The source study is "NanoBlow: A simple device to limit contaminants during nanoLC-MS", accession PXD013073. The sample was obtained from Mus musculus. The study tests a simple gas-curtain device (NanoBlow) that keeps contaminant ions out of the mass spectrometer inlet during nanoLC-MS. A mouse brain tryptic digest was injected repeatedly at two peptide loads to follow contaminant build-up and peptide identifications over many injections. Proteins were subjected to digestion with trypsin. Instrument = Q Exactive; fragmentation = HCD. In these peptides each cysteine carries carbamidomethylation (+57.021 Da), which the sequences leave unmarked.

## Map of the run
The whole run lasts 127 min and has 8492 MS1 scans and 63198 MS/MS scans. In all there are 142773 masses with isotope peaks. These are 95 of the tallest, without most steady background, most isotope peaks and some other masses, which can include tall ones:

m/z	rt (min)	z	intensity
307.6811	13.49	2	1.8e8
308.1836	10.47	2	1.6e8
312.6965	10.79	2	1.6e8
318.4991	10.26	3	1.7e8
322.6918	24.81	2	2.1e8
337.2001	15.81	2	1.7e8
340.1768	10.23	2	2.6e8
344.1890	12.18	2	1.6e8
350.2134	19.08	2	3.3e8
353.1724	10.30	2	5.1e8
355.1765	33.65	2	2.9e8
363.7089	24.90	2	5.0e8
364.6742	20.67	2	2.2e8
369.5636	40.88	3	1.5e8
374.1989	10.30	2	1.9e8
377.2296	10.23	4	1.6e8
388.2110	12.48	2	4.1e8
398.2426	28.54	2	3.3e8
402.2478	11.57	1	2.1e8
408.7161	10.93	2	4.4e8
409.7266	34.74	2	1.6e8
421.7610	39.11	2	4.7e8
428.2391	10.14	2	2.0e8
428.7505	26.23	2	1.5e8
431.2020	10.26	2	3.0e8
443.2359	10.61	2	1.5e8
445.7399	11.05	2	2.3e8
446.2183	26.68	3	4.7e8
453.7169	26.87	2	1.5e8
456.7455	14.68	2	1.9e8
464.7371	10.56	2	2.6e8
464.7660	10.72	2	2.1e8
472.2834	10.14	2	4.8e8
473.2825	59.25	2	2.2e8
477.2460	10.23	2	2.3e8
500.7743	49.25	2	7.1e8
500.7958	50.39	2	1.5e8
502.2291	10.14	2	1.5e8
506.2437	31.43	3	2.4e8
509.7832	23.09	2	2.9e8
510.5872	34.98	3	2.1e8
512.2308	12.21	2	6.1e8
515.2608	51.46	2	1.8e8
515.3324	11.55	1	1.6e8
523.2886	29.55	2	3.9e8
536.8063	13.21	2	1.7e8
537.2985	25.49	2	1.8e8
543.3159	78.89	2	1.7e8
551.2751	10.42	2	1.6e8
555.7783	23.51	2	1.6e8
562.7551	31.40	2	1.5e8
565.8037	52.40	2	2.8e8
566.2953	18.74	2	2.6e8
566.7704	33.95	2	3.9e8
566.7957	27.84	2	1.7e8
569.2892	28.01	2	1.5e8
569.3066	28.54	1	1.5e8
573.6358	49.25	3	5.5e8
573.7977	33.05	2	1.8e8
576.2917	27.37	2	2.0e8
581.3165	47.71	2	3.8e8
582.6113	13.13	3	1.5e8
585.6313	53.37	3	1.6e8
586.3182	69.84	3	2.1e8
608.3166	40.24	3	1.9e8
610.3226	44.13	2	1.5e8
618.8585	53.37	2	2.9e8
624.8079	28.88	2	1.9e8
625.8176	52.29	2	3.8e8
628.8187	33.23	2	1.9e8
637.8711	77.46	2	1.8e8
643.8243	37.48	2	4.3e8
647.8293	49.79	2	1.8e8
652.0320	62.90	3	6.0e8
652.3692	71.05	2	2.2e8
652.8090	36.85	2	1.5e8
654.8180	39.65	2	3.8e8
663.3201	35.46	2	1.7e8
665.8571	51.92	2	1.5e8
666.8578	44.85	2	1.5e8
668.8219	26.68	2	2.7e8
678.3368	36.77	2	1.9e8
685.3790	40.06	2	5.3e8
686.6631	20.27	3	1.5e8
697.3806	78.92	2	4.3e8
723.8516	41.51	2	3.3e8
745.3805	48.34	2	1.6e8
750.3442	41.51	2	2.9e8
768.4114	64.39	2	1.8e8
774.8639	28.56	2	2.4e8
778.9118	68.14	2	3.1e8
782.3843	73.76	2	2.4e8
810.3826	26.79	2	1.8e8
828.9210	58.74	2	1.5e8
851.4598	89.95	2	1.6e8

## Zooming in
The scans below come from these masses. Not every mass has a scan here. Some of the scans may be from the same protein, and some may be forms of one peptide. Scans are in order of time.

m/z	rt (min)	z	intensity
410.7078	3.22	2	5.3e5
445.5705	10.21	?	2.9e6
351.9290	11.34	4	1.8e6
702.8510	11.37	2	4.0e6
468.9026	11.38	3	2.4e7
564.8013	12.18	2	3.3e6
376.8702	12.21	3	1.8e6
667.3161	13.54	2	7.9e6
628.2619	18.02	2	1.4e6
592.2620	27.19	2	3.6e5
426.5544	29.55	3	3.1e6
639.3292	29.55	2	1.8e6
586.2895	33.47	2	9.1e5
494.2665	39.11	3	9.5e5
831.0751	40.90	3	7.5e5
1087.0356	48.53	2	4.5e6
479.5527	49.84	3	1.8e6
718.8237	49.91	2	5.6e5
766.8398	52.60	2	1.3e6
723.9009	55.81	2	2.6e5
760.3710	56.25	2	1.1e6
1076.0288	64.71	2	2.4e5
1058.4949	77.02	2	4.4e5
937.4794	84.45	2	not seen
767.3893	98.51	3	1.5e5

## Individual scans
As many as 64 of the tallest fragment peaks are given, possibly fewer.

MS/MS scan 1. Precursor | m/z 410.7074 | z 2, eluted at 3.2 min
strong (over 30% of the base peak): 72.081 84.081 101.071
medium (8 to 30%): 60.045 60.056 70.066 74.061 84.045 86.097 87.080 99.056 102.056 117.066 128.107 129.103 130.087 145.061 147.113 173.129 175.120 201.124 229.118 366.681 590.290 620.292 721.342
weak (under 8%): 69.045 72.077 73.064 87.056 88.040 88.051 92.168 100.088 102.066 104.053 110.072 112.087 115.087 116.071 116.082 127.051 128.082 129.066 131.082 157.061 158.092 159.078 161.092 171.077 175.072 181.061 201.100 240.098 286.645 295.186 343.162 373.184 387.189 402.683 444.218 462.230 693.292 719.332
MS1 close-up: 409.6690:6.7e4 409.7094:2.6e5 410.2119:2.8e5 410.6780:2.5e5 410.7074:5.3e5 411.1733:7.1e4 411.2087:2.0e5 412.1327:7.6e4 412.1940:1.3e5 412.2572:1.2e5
Leading candidate: VTTDQEK
Confidence: fairly high
Alternatives: none
Protein: Microtubule-associated protein 2 (Map2, P20357)
Annotation: imm. V = 72.08, imm. K-NH3 = 84.08, imm. Q = 101.07, b2 = 201.12, y1 = 147.11, y1-H2O = 129.10, imm. E-H2O = 84.05, y5 = 620.29, a2 = 173.13, y6 = 721.34, imm. E = 102.06, y1-NH3 = 130.09, imm. T = 74.06, y3-NH3 = 387.19, imm. D = 88.04

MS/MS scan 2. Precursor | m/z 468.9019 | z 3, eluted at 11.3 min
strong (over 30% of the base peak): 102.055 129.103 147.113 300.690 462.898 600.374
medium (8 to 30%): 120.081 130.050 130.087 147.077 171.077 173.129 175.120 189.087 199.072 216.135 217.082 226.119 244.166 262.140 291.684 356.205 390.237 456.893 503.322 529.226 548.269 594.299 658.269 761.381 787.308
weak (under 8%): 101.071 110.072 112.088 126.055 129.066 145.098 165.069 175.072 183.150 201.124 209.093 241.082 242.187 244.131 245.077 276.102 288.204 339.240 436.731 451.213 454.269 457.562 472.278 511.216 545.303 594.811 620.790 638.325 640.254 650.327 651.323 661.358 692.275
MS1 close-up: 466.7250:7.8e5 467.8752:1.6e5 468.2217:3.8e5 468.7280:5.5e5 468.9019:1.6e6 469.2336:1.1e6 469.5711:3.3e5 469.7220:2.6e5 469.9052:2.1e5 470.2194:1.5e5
Leading candidate: ESSKDEEPLKDK
Confidence: high
Alternatives: none
Protein: Microtubule-associated protein 2 (Map2, P20357)
Annotation: y1-H2O = 129.10, a1 = 102.06, y5 = 600.37, y5^2 = 300.69, prec-H2O^3 = 462.90, y1 = 147.11, b6-H2O = 658.27, y2 = 262.14, y1-NH3 = 130.09, b5-H2O = 529.23, y3 = 390.24, y4 = 503.32, y6-H2O^2 = 356.21, SS-CO internal = 147.08, b7-H2O = 787.31, b2-H2O = 199.07, y5-H2O^2 = 291.68, a2 = 189.09, b2 = 217.08, SK internal = 216.14, PLKD internal = 454.27, SS internal = 175.07, y10^2 = 594.81, y11^2 = 638.33, y2-H2O = 244.13, PLK internal = 339.24, b11-H2O^2 = 620.79, LK internal = 242.19, DE internal = 245.08

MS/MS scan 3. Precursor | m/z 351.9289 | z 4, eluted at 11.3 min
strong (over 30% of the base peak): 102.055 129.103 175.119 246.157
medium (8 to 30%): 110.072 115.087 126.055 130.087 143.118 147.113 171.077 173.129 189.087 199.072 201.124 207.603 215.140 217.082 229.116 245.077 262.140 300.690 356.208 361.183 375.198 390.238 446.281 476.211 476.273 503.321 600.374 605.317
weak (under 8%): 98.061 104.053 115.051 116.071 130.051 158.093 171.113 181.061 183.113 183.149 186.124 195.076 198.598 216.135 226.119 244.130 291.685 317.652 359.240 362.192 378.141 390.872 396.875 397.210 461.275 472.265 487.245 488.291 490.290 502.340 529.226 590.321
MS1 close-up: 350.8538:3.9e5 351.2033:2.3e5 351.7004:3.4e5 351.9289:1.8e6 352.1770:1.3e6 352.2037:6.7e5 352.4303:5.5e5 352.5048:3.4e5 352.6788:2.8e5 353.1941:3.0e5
The same neutral mass as scan 2, at another charge and at about the same time. The peaks in common include that scan's b2, y1, y2, y3, y4, y5 and y5^2.
Leading candidate: ESSKDEEPLKDK
Confidence: high
Alternatives: none
Protein: Microtubule-associated protein 2 (Map2, P20357)
Annotation: y1-H2O = 129.10, a1 = 102.06, y1 = 147.11, y5^2 = 300.69, y1-NH3 = 130.09, y5 = 600.37, y2 = 262.14, b2 = 217.08, y6-H2O^2 = 356.21, y3 = 390.24, y4 = 503.32, b2-H2O = 199.07, b4-H2O^2 = 207.60, a2 = 189.09, y5-H2O^2 = 291.69, y2-H2O = 244.13, y8^2 = 487.25, y10^3 isotope = 397.21, y10^3 = 396.88, b5-H2O = 529.23

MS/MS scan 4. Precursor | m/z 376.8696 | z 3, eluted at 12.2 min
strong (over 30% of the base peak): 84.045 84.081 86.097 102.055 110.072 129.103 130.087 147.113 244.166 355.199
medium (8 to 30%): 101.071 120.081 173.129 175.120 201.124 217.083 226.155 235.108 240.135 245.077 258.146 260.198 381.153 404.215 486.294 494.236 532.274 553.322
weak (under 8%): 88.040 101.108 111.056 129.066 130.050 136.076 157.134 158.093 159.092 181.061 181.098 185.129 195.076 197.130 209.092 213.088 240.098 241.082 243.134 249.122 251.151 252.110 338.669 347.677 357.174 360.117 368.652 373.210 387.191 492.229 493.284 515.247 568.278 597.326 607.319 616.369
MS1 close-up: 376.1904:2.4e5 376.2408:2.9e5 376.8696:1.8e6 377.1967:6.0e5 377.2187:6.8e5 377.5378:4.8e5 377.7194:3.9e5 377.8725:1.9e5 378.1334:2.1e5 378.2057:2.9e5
Leading candidate: KEEQQLEPK
Confidence: high
Alternatives: none
Protein: Stromal membrane-associated protein 1 (Smap1, Q91VZ6)
Annotation: imm. E-H2O = 84.05, imm. L/I = 86.10, y2 = 244.17, y1-H2O = 129.10, y1 = 147.11, imm. K-NH3 = 84.08, y3-H2O = 355.20, imm. E = 102.06, y1-NH3 = 130.09, imm. Q = 101.07, b2 = 258.15, b2-H2O = 240.14, y4 = 486.29, y2-H2O = 226.16, a1 = 101.11, b3 = 387.19, y5-NH3 = 597.33, b4-H2O^2 = 249.12, b4 = 515.25, y3 = 373.21

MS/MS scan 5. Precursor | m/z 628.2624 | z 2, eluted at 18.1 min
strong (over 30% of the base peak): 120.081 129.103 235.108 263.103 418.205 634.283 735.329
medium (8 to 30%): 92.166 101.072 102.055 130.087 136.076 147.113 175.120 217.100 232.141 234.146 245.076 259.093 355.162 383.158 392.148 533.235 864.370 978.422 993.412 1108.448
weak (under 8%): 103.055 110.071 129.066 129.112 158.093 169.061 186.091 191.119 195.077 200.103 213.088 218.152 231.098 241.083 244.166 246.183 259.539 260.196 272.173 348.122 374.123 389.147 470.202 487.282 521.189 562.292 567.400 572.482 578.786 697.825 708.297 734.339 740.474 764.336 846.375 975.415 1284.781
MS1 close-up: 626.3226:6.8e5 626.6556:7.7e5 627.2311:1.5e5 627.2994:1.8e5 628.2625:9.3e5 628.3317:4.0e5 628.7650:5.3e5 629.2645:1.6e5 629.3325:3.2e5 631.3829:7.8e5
Leading candidate: FDEETTN(+0.98)GEGR
Confidence: high
Alternatives: none
Protein: Tropomodulin-2 (Tmod2, Q9JKK7)
Annotation: imm. F = 120.08, b2 = 263.10, y7 = 735.33, y4 = 418.21, a2 = 235.11, y6 = 634.28, y8 = 864.37, y9 = 993.41, y10 = 1108.45, y5 = 533.24, b3 = 392.15, y2 = 232.14, imm. E = 102.06, DE internal = 245.08, y1 = 175.12, EE internal = 259.09, EE-H2O internal = 241.08, ET-H2O internal = 213.09, y9-H2O = 975.42, b4 = 521.19, ET internal = 231.10, DEE internal = 374.12, y1-NH3 = 158.09

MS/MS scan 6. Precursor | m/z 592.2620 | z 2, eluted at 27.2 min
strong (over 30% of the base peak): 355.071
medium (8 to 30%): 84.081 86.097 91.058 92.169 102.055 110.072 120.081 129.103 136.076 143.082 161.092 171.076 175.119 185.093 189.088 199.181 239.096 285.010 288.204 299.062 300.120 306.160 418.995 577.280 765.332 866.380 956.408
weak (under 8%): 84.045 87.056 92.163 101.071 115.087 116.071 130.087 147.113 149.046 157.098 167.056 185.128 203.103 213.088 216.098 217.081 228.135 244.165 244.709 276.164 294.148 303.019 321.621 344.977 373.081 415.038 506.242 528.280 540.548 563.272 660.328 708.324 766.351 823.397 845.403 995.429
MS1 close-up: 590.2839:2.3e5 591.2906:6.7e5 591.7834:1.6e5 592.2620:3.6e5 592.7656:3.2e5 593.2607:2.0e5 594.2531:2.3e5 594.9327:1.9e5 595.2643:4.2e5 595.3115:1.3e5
Leading candidate: STETGMAAEMR
Confidence: high
Alternatives: none
Protein: Regulating synaptic membrane exocytosis protein 1 (Rims1, Q99NE5)
Annotation: b2-H2O = 171.08, y8 = 866.38, y7 = 765.33, b2 = 189.09, imm. E = 102.06, y1 = 175.12, y2 = 306.16, y5 = 577.28, a2 = 161.09, b3-H2O = 300.12, y9 = 995.43, y6 = 708.32, y4 = 506.24, imm. E-H2O = 84.05

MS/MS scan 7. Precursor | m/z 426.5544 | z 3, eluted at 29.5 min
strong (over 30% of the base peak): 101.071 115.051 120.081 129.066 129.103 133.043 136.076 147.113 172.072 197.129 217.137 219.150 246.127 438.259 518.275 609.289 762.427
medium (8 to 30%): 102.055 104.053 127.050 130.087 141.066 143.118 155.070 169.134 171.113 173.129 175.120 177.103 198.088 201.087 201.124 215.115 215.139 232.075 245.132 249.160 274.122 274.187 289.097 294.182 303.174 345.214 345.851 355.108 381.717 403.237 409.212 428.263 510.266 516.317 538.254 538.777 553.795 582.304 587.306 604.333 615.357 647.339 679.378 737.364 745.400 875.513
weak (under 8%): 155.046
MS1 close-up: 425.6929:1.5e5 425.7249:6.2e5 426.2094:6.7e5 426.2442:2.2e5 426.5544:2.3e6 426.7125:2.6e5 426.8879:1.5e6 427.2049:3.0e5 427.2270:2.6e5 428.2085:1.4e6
Leading candidate: GGGACLFNRPTK
Confidence: high
Alternatives: none
Protein: Disintegrin and metalloproteinase domain-containing protein 23 (Adam23, Q9R1V7)
Annotation: imm. F = 120.08, b2 = 115.05, y8^2 = 518.28, b3 = 172.07, y6 = 762.43, y1 = 147.11, imm. C(cam) = 133.04, y7^2 = 438.26, y1-H2O = 129.10, y9^2 = 553.80, y1-NH3 = 130.09, y5 = 615.36, y6^2 = 381.72, GAC internal = 289.10, y10^2 = 582.30, y7 = 875.51, y3 = 345.21, y6-NH3 = 745.40

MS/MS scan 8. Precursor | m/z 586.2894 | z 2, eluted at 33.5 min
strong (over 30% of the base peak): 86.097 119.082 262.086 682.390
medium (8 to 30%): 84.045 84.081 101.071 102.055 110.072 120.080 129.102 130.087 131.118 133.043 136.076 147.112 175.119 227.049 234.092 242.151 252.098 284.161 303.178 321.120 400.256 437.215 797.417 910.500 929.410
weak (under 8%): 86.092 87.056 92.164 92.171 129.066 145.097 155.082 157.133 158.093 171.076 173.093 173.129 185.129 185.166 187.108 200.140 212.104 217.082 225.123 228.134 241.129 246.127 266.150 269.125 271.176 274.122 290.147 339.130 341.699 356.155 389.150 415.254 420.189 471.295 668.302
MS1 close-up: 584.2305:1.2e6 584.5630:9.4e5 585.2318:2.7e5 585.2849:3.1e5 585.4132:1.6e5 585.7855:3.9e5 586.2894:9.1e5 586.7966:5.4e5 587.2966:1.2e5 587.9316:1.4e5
Leading candidate: TCLDPNAPGVK
Confidence: fairly high
Alternatives: none
Protein: Chemokine subfamily B Cys-X-Cys (Ppbp, Q9EQI5)
Annotation: imm. L/I = 86.10, y7 = 682.39, b2 = 262.09, y9 = 910.50, y4 = 400.26, y1-H2O = 129.10, y8 = 797.42, PNAPG internal = 437.22, a2 = 234.09, imm. K-NH3 = 84.08, y1 = 147.11, y1-NH3 = 130.09, imm. C(cam) = 133.04, imm. N = 87.06, CLD internal = 389.15, y7^2 = 341.70, y5 = 471.30

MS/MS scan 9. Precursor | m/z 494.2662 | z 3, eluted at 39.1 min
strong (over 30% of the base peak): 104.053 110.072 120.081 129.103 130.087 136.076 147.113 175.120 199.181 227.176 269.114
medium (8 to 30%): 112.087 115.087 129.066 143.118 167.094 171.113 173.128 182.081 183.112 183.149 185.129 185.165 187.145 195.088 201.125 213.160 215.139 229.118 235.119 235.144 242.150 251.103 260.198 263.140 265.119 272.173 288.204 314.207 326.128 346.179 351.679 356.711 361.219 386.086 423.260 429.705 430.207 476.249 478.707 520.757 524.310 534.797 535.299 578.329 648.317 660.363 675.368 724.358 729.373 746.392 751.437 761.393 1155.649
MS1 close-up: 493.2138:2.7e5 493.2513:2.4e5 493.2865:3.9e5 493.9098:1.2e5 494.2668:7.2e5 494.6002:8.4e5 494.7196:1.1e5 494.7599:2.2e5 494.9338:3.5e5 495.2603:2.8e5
Leading candidate: MGHPHGLQVTYLK
Confidence: high
Alternatives: none
Protein: ArfGAP with dual PH domains 1 (Adap1, E9PY16)
Annotation: imm. Y = 136.08, y1-H2O = 129.10, imm. H = 110.07, y1 = 147.11, y1-NH3 = 130.09, imm. M = 104.05, y2 = 260.20, y10^2 = 578.33, b3 = 326.13, y4 = 524.31, y3 = 423.26, y12^2 = 675.37, b10-H2O^2 = 520.76, y6 = 751.44, y10 = 1155.65, b8^2 = 429.71

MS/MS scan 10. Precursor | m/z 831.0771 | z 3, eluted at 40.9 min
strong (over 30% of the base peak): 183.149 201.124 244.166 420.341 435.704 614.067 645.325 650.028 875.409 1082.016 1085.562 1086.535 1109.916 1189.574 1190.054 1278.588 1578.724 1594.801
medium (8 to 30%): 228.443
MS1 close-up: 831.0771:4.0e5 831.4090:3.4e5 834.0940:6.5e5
Leading candidate: ISEESDVHPVGQQPLTESGEQPK
Confidence: fairly high
Alternatives: none
Protein: Rho guanine nucleotide exchange factor TIAM2 (Tiam2, Q6ZPF3)
Annotation: y2 = 244.17, y8 = 875.41, y22^2 = 1189.57, y15 = 1594.80, y10 = 1085.56, b12 = 1278.59, y6 = 645.33, b2 = 201.12

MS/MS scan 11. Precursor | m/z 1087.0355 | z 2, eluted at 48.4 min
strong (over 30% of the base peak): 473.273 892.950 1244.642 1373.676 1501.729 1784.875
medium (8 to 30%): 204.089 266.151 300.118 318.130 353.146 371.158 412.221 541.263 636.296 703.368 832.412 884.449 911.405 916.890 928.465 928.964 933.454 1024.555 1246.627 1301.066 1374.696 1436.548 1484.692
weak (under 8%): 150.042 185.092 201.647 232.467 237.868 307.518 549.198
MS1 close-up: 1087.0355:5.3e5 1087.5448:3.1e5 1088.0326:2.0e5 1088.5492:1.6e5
Leading candidate: ETSAPSVQEPTLTETEPQTK
Confidence: fairly high
Alternatives: none
Protein: Microtubule-associated protein 2 (Map2, P20357)
Annotation: y11 = 1244.64, y16^2 = 892.95, y4 = 473.27, y16 = 1784.88, y12 = 1373.68, y13 = 1501.73, PSVQE internal = 541.26, y13-NH3 = 1484.69, y6 = 703.37, y8 = 933.45, b3-H2O = 300.12, y7 = 832.41, PSVQ internal = 412.22, y17^2 isotope = 928.96, y16-NH3^2 = 884.45, b9-H2O = 911.41, b4-H2O = 371.16, b3 = 318.13, y17^2 = 928.47, PS internal = 185.09

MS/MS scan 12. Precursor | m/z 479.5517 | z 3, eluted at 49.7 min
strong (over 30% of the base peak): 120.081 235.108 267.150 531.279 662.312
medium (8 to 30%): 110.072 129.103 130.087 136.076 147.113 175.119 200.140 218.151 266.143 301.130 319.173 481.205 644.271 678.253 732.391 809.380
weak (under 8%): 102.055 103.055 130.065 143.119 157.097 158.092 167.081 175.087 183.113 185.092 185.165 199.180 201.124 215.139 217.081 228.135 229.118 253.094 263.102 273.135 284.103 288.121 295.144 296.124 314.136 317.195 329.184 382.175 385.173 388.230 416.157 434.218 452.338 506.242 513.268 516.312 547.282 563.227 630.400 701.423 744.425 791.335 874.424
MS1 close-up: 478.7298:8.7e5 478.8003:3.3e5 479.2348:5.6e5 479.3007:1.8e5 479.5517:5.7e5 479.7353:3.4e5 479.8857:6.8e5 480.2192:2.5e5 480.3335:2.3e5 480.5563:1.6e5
Leading candidate: DFYHDLDPSEAK
Confidence: high
Alternatives: none
Protein: Heat shock 70 kDa protein 12A (Hspa12a, Q8K0U4)
Annotation: imm. F = 120.08, a2 = 235.11, y5 = 531.28, y1-H2O = 129.10, imm. H = 110.07, imm. Y = 136.08, y2-H2O = 200.14, y2 = 218.15, y5^2 = 266.14, YH internal = 301.13, y1 = 147.11, y1-NH3 = 130.09, b5 = 678.25, HDLD internal = 481.21, PS-CO internal = 157.10, y2-NH3 = 201.12, b2 = 263.10, HD internal = 253.09, YHD internal = 416.16, PSEA internal = 385.17, imm. E = 102.06, y9^2 = 506.24, y5-H2O = 513.27, PSE internal = 314.14, b4 = 563.23, PS internal = 185.09, b6 = 791.34, y3-H2O = 329.18, y8 = 874.42, DL internal = 229.12, YH-CO internal = 273.14, PSE-H2O internal = 296.12, PS-H2O internal = 167.08, SEA internal = 288.12, SE internal = 217.08

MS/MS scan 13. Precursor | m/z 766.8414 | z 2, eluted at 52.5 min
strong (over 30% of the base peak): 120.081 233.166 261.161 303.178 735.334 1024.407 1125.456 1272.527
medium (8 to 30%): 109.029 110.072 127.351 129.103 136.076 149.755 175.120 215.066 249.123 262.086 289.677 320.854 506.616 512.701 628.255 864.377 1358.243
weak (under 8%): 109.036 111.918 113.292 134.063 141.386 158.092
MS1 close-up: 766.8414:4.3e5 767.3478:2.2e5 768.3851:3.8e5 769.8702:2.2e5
Leading candidate: FLFTCETESDQR
Confidence: high
Alternatives: none
Protein: ArfGAP with dual PH domains 1 (Adap1, E9PY16)
Annotation: a2 = 233.17, imm. F = 120.08, b2 = 261.16, y2 = 303.18, y8 = 1024.41, y10 = 1272.53, y9 = 1125.46, y6 = 735.33, y7 = 864.38, y1 = 175.12, FT internal = 249.12, y10-NH3^2 = 628.26, y8^2 = 512.70, TC internal = 262.09, y1-NH3 = 158.09

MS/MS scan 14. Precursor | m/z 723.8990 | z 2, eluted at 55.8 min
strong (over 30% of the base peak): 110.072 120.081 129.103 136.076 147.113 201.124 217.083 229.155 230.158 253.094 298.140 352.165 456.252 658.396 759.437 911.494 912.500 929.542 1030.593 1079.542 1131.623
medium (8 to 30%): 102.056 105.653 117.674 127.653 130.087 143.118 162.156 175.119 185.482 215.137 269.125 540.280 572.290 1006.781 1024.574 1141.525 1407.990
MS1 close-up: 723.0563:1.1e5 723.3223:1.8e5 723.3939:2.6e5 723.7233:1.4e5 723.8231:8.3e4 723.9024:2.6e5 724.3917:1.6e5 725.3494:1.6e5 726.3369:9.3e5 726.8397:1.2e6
Leading candidate: DTVTTGLTGAVNVAK
Confidence: high
Alternatives: none
Protein: Perilipin-4 (Plin4, O88492)
Annotation: b2 = 217.08, y1-H2O = 129.10, b3-H2O = 298.14, y1 = 147.11, y10 = 929.54, y8 = 759.44, y2-NH3 = 201.12, y11 = 1030.59, y1-NH3 = 130.09

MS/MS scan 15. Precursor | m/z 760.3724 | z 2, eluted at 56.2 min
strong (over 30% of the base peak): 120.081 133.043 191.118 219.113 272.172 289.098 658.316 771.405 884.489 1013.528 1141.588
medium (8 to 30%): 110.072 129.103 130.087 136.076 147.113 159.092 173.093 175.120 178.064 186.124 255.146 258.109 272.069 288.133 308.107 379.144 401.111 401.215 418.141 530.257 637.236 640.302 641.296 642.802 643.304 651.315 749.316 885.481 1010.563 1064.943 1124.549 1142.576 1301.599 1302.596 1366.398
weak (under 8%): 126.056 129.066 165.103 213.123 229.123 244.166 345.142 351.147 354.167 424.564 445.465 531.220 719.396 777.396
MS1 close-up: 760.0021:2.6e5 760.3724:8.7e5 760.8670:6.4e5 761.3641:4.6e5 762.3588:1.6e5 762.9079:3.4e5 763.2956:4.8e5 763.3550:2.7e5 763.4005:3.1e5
Leading candidate: AFCQELLQEEPR
Confidence: high
Alternatives: none
Protein: Retinol dehydrogenase 14 (Rdh14, Q9ERI6)
Annotation: y2 = 272.17, imm. C(cam) = 133.04, y6 = 771.41, y8 = 1013.53, y5 = 658.32, imm. F = 120.08, y7 = 884.49, CQ internal = 289.10, a2 = 191.12, y9 = 1141.59, b2 = 219.11, y1 = 175.12, CQE internal = 418.14, y3 = 401.22, b3 = 379.14, y4 = 530.26, y2-NH3 = 255.15, y10^2 = 651.32, QE internal = 258.11, y10-NH3^2 isotope = 643.30, y10-NH3^2 = 642.80, y5-NH3 = 641.30, FC internal = 308.11, y5-H2O = 640.30, a3 = 351.15, CQEL internal = 531.22

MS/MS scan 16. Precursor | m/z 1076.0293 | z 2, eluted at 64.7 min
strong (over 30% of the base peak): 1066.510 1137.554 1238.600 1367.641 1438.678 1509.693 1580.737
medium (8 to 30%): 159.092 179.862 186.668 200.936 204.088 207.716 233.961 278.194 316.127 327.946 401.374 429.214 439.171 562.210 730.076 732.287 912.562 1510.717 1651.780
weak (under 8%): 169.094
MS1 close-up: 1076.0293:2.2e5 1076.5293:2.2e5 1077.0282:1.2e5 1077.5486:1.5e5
Leading candidate: WEIAAAAAETAPTSTYSSPAR
Confidence: high
Alternatives: none
Protein: a variant or close relative of Heat shock 70 kDa protein 12A (Hspa12a, Q8K0U4)
Annotation: y10 = 1066.51, y14 = 1438.68, y13 = 1367.64, y15 = 1509.69, y11 = 1137.55, y12 = 1238.60, y16 = 1580.74, y17 = 1651.78, b3 = 429.21, b2 = 316.13, imm. W = 159.09

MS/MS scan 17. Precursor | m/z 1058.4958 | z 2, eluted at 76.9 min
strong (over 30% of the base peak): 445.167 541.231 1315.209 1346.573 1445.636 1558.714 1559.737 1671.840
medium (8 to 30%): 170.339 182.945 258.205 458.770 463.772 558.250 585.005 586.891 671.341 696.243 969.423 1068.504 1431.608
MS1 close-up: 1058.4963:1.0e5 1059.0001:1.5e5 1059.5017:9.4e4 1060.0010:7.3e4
Leading candidate: DSNGAILVYDVTDEDSFQK
Confidence: fairly high
Alternatives: none
Protein: Ras-related protein Rab-21 (Rab21, P35282)
Annotation: y11 = 1346.57, y13 = 1558.71, y12 = 1445.64, b5 = 445.17, b6-NH3 = 541.23, y14 = 1671.84, b7 = 671.34, b6 = 558.25, y8 = 969.42, y9 = 1068.50

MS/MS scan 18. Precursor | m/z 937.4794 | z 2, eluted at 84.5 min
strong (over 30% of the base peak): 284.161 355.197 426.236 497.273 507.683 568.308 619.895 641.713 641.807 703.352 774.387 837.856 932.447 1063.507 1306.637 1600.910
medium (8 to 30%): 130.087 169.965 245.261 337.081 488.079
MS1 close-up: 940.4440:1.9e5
Leading candidate: (+42.01)-AVAAAAAATAMSAAGGGGASAAR
Confidence: fairly high
Alternatives: none
Protein: ADP-ribosylhydrolase ARH3 (Adprs, Q8CG72)
Annotation: b7 = 568.31, b6 = 497.27, y9 = 703.35, b4 = 355.20, y10 = 774.39, b5 = 426.24, y12 = 932.45, y16 = 1306.64, b3 = 284.16, y13 = 1063.51

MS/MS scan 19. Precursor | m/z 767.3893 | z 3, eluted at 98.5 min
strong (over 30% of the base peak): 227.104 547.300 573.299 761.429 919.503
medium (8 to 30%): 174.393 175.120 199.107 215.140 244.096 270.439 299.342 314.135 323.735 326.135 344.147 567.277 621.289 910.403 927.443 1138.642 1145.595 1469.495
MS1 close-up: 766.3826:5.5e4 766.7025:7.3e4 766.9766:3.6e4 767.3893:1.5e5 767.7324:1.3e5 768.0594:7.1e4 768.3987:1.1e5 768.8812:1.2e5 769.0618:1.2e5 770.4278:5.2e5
Leading candidate: QLENVLDDLDPESATLPAGFR
Confidence: fairly high
Alternatives: none
Protein: Tropomodulin-2 (Tmod2, Q9JKK7)
Annotation: y5 = 547.30, y9 = 919.50, y11^2 = 573.30, y7 = 761.43, PE internal = 227.10, y11 = 1145.60, b5-NH3 = 567.28, LDD internal = 344.15, PES internal = 314.14, b8 = 927.44, TL internal = 215.14, PE-CO internal = 199.11, y1 = 175.12

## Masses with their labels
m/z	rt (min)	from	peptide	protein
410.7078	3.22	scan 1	VTTDQEK	Map2
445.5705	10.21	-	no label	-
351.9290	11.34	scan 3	ESSKDEEPLKDK	Map2
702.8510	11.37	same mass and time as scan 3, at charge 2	ESSKDEEPLKDK	Map2
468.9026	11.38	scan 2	ESSKDEEPLKDK	Map2
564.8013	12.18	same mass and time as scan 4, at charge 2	KEEQQLEPK	Smap1
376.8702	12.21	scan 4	KEEQQLEPK	Smap1
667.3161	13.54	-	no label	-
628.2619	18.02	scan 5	FDEETTN(+0.98)GEGR	Tmod2
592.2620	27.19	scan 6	STETGMAAEMR	Rims1
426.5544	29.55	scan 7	GGGACLFNRPTK	Adam23
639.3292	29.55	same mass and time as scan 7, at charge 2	GGGACLFNRPTK	Adam23
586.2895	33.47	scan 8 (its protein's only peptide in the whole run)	TCLDPNAPGVK	Ppbp (rests on one peptide)
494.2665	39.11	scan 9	MGHPHGLQVTYLK	Adap1
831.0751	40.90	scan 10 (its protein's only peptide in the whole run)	ISEESDVHPVGQQPLTESGEQPK	Tiam2 (rests on one peptide)
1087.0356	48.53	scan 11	ETSAPSVQEPTLTETEPQTK	Map2
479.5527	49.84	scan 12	DFYHDLDPSEAK	Hspa12a
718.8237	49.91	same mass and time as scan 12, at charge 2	DFYHDLDPSEAK	Hspa12a
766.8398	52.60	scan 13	FLFTCETESDQR	Adap1
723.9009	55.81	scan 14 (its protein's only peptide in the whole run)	DTVTTGLTGAVNVAK	Plin4 (rests on one peptide)
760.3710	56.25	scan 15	AFCQELLQEEPR	Rdh14
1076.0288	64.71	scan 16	WEIAAAAAETAPTSTYSSPAR	a variant or close relative of Hspa12a
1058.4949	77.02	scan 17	DSNGAILVYDVTDEDSFQK	Rab21
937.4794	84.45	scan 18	(+42.01)-AVAAAAAATAMSAAGGGGASAAR	Adprs
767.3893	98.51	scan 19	QLENVLDDLDPESATLPAGFR	Tmod2

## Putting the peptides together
- Scans 1, 2, 3 and 11: 3 peptides of Microtubule-associated protein 2 (Map2, P20357). These scans cover residues 363-374, 412-418 and 420-439 of its 1828 residues.
- Scans 5 and 19: 2 peptides of Tropomodulin-2 (Tmod2, Q9JKK7). These scans cover residues 31-51 and 149-159 of its 351 residues.
- Scans 9 and 13: 2 peptides of ArfGAP with dual PH domains 1 (Adap1, E9PY16). These scans cover residues 189-201 and 334-345 of its 374 residues.
- Scans 12 and 16: 2 peptides of Heat shock 70 kDa protein 12A (Hspa12a, Q8K0U4) or of its close relatives.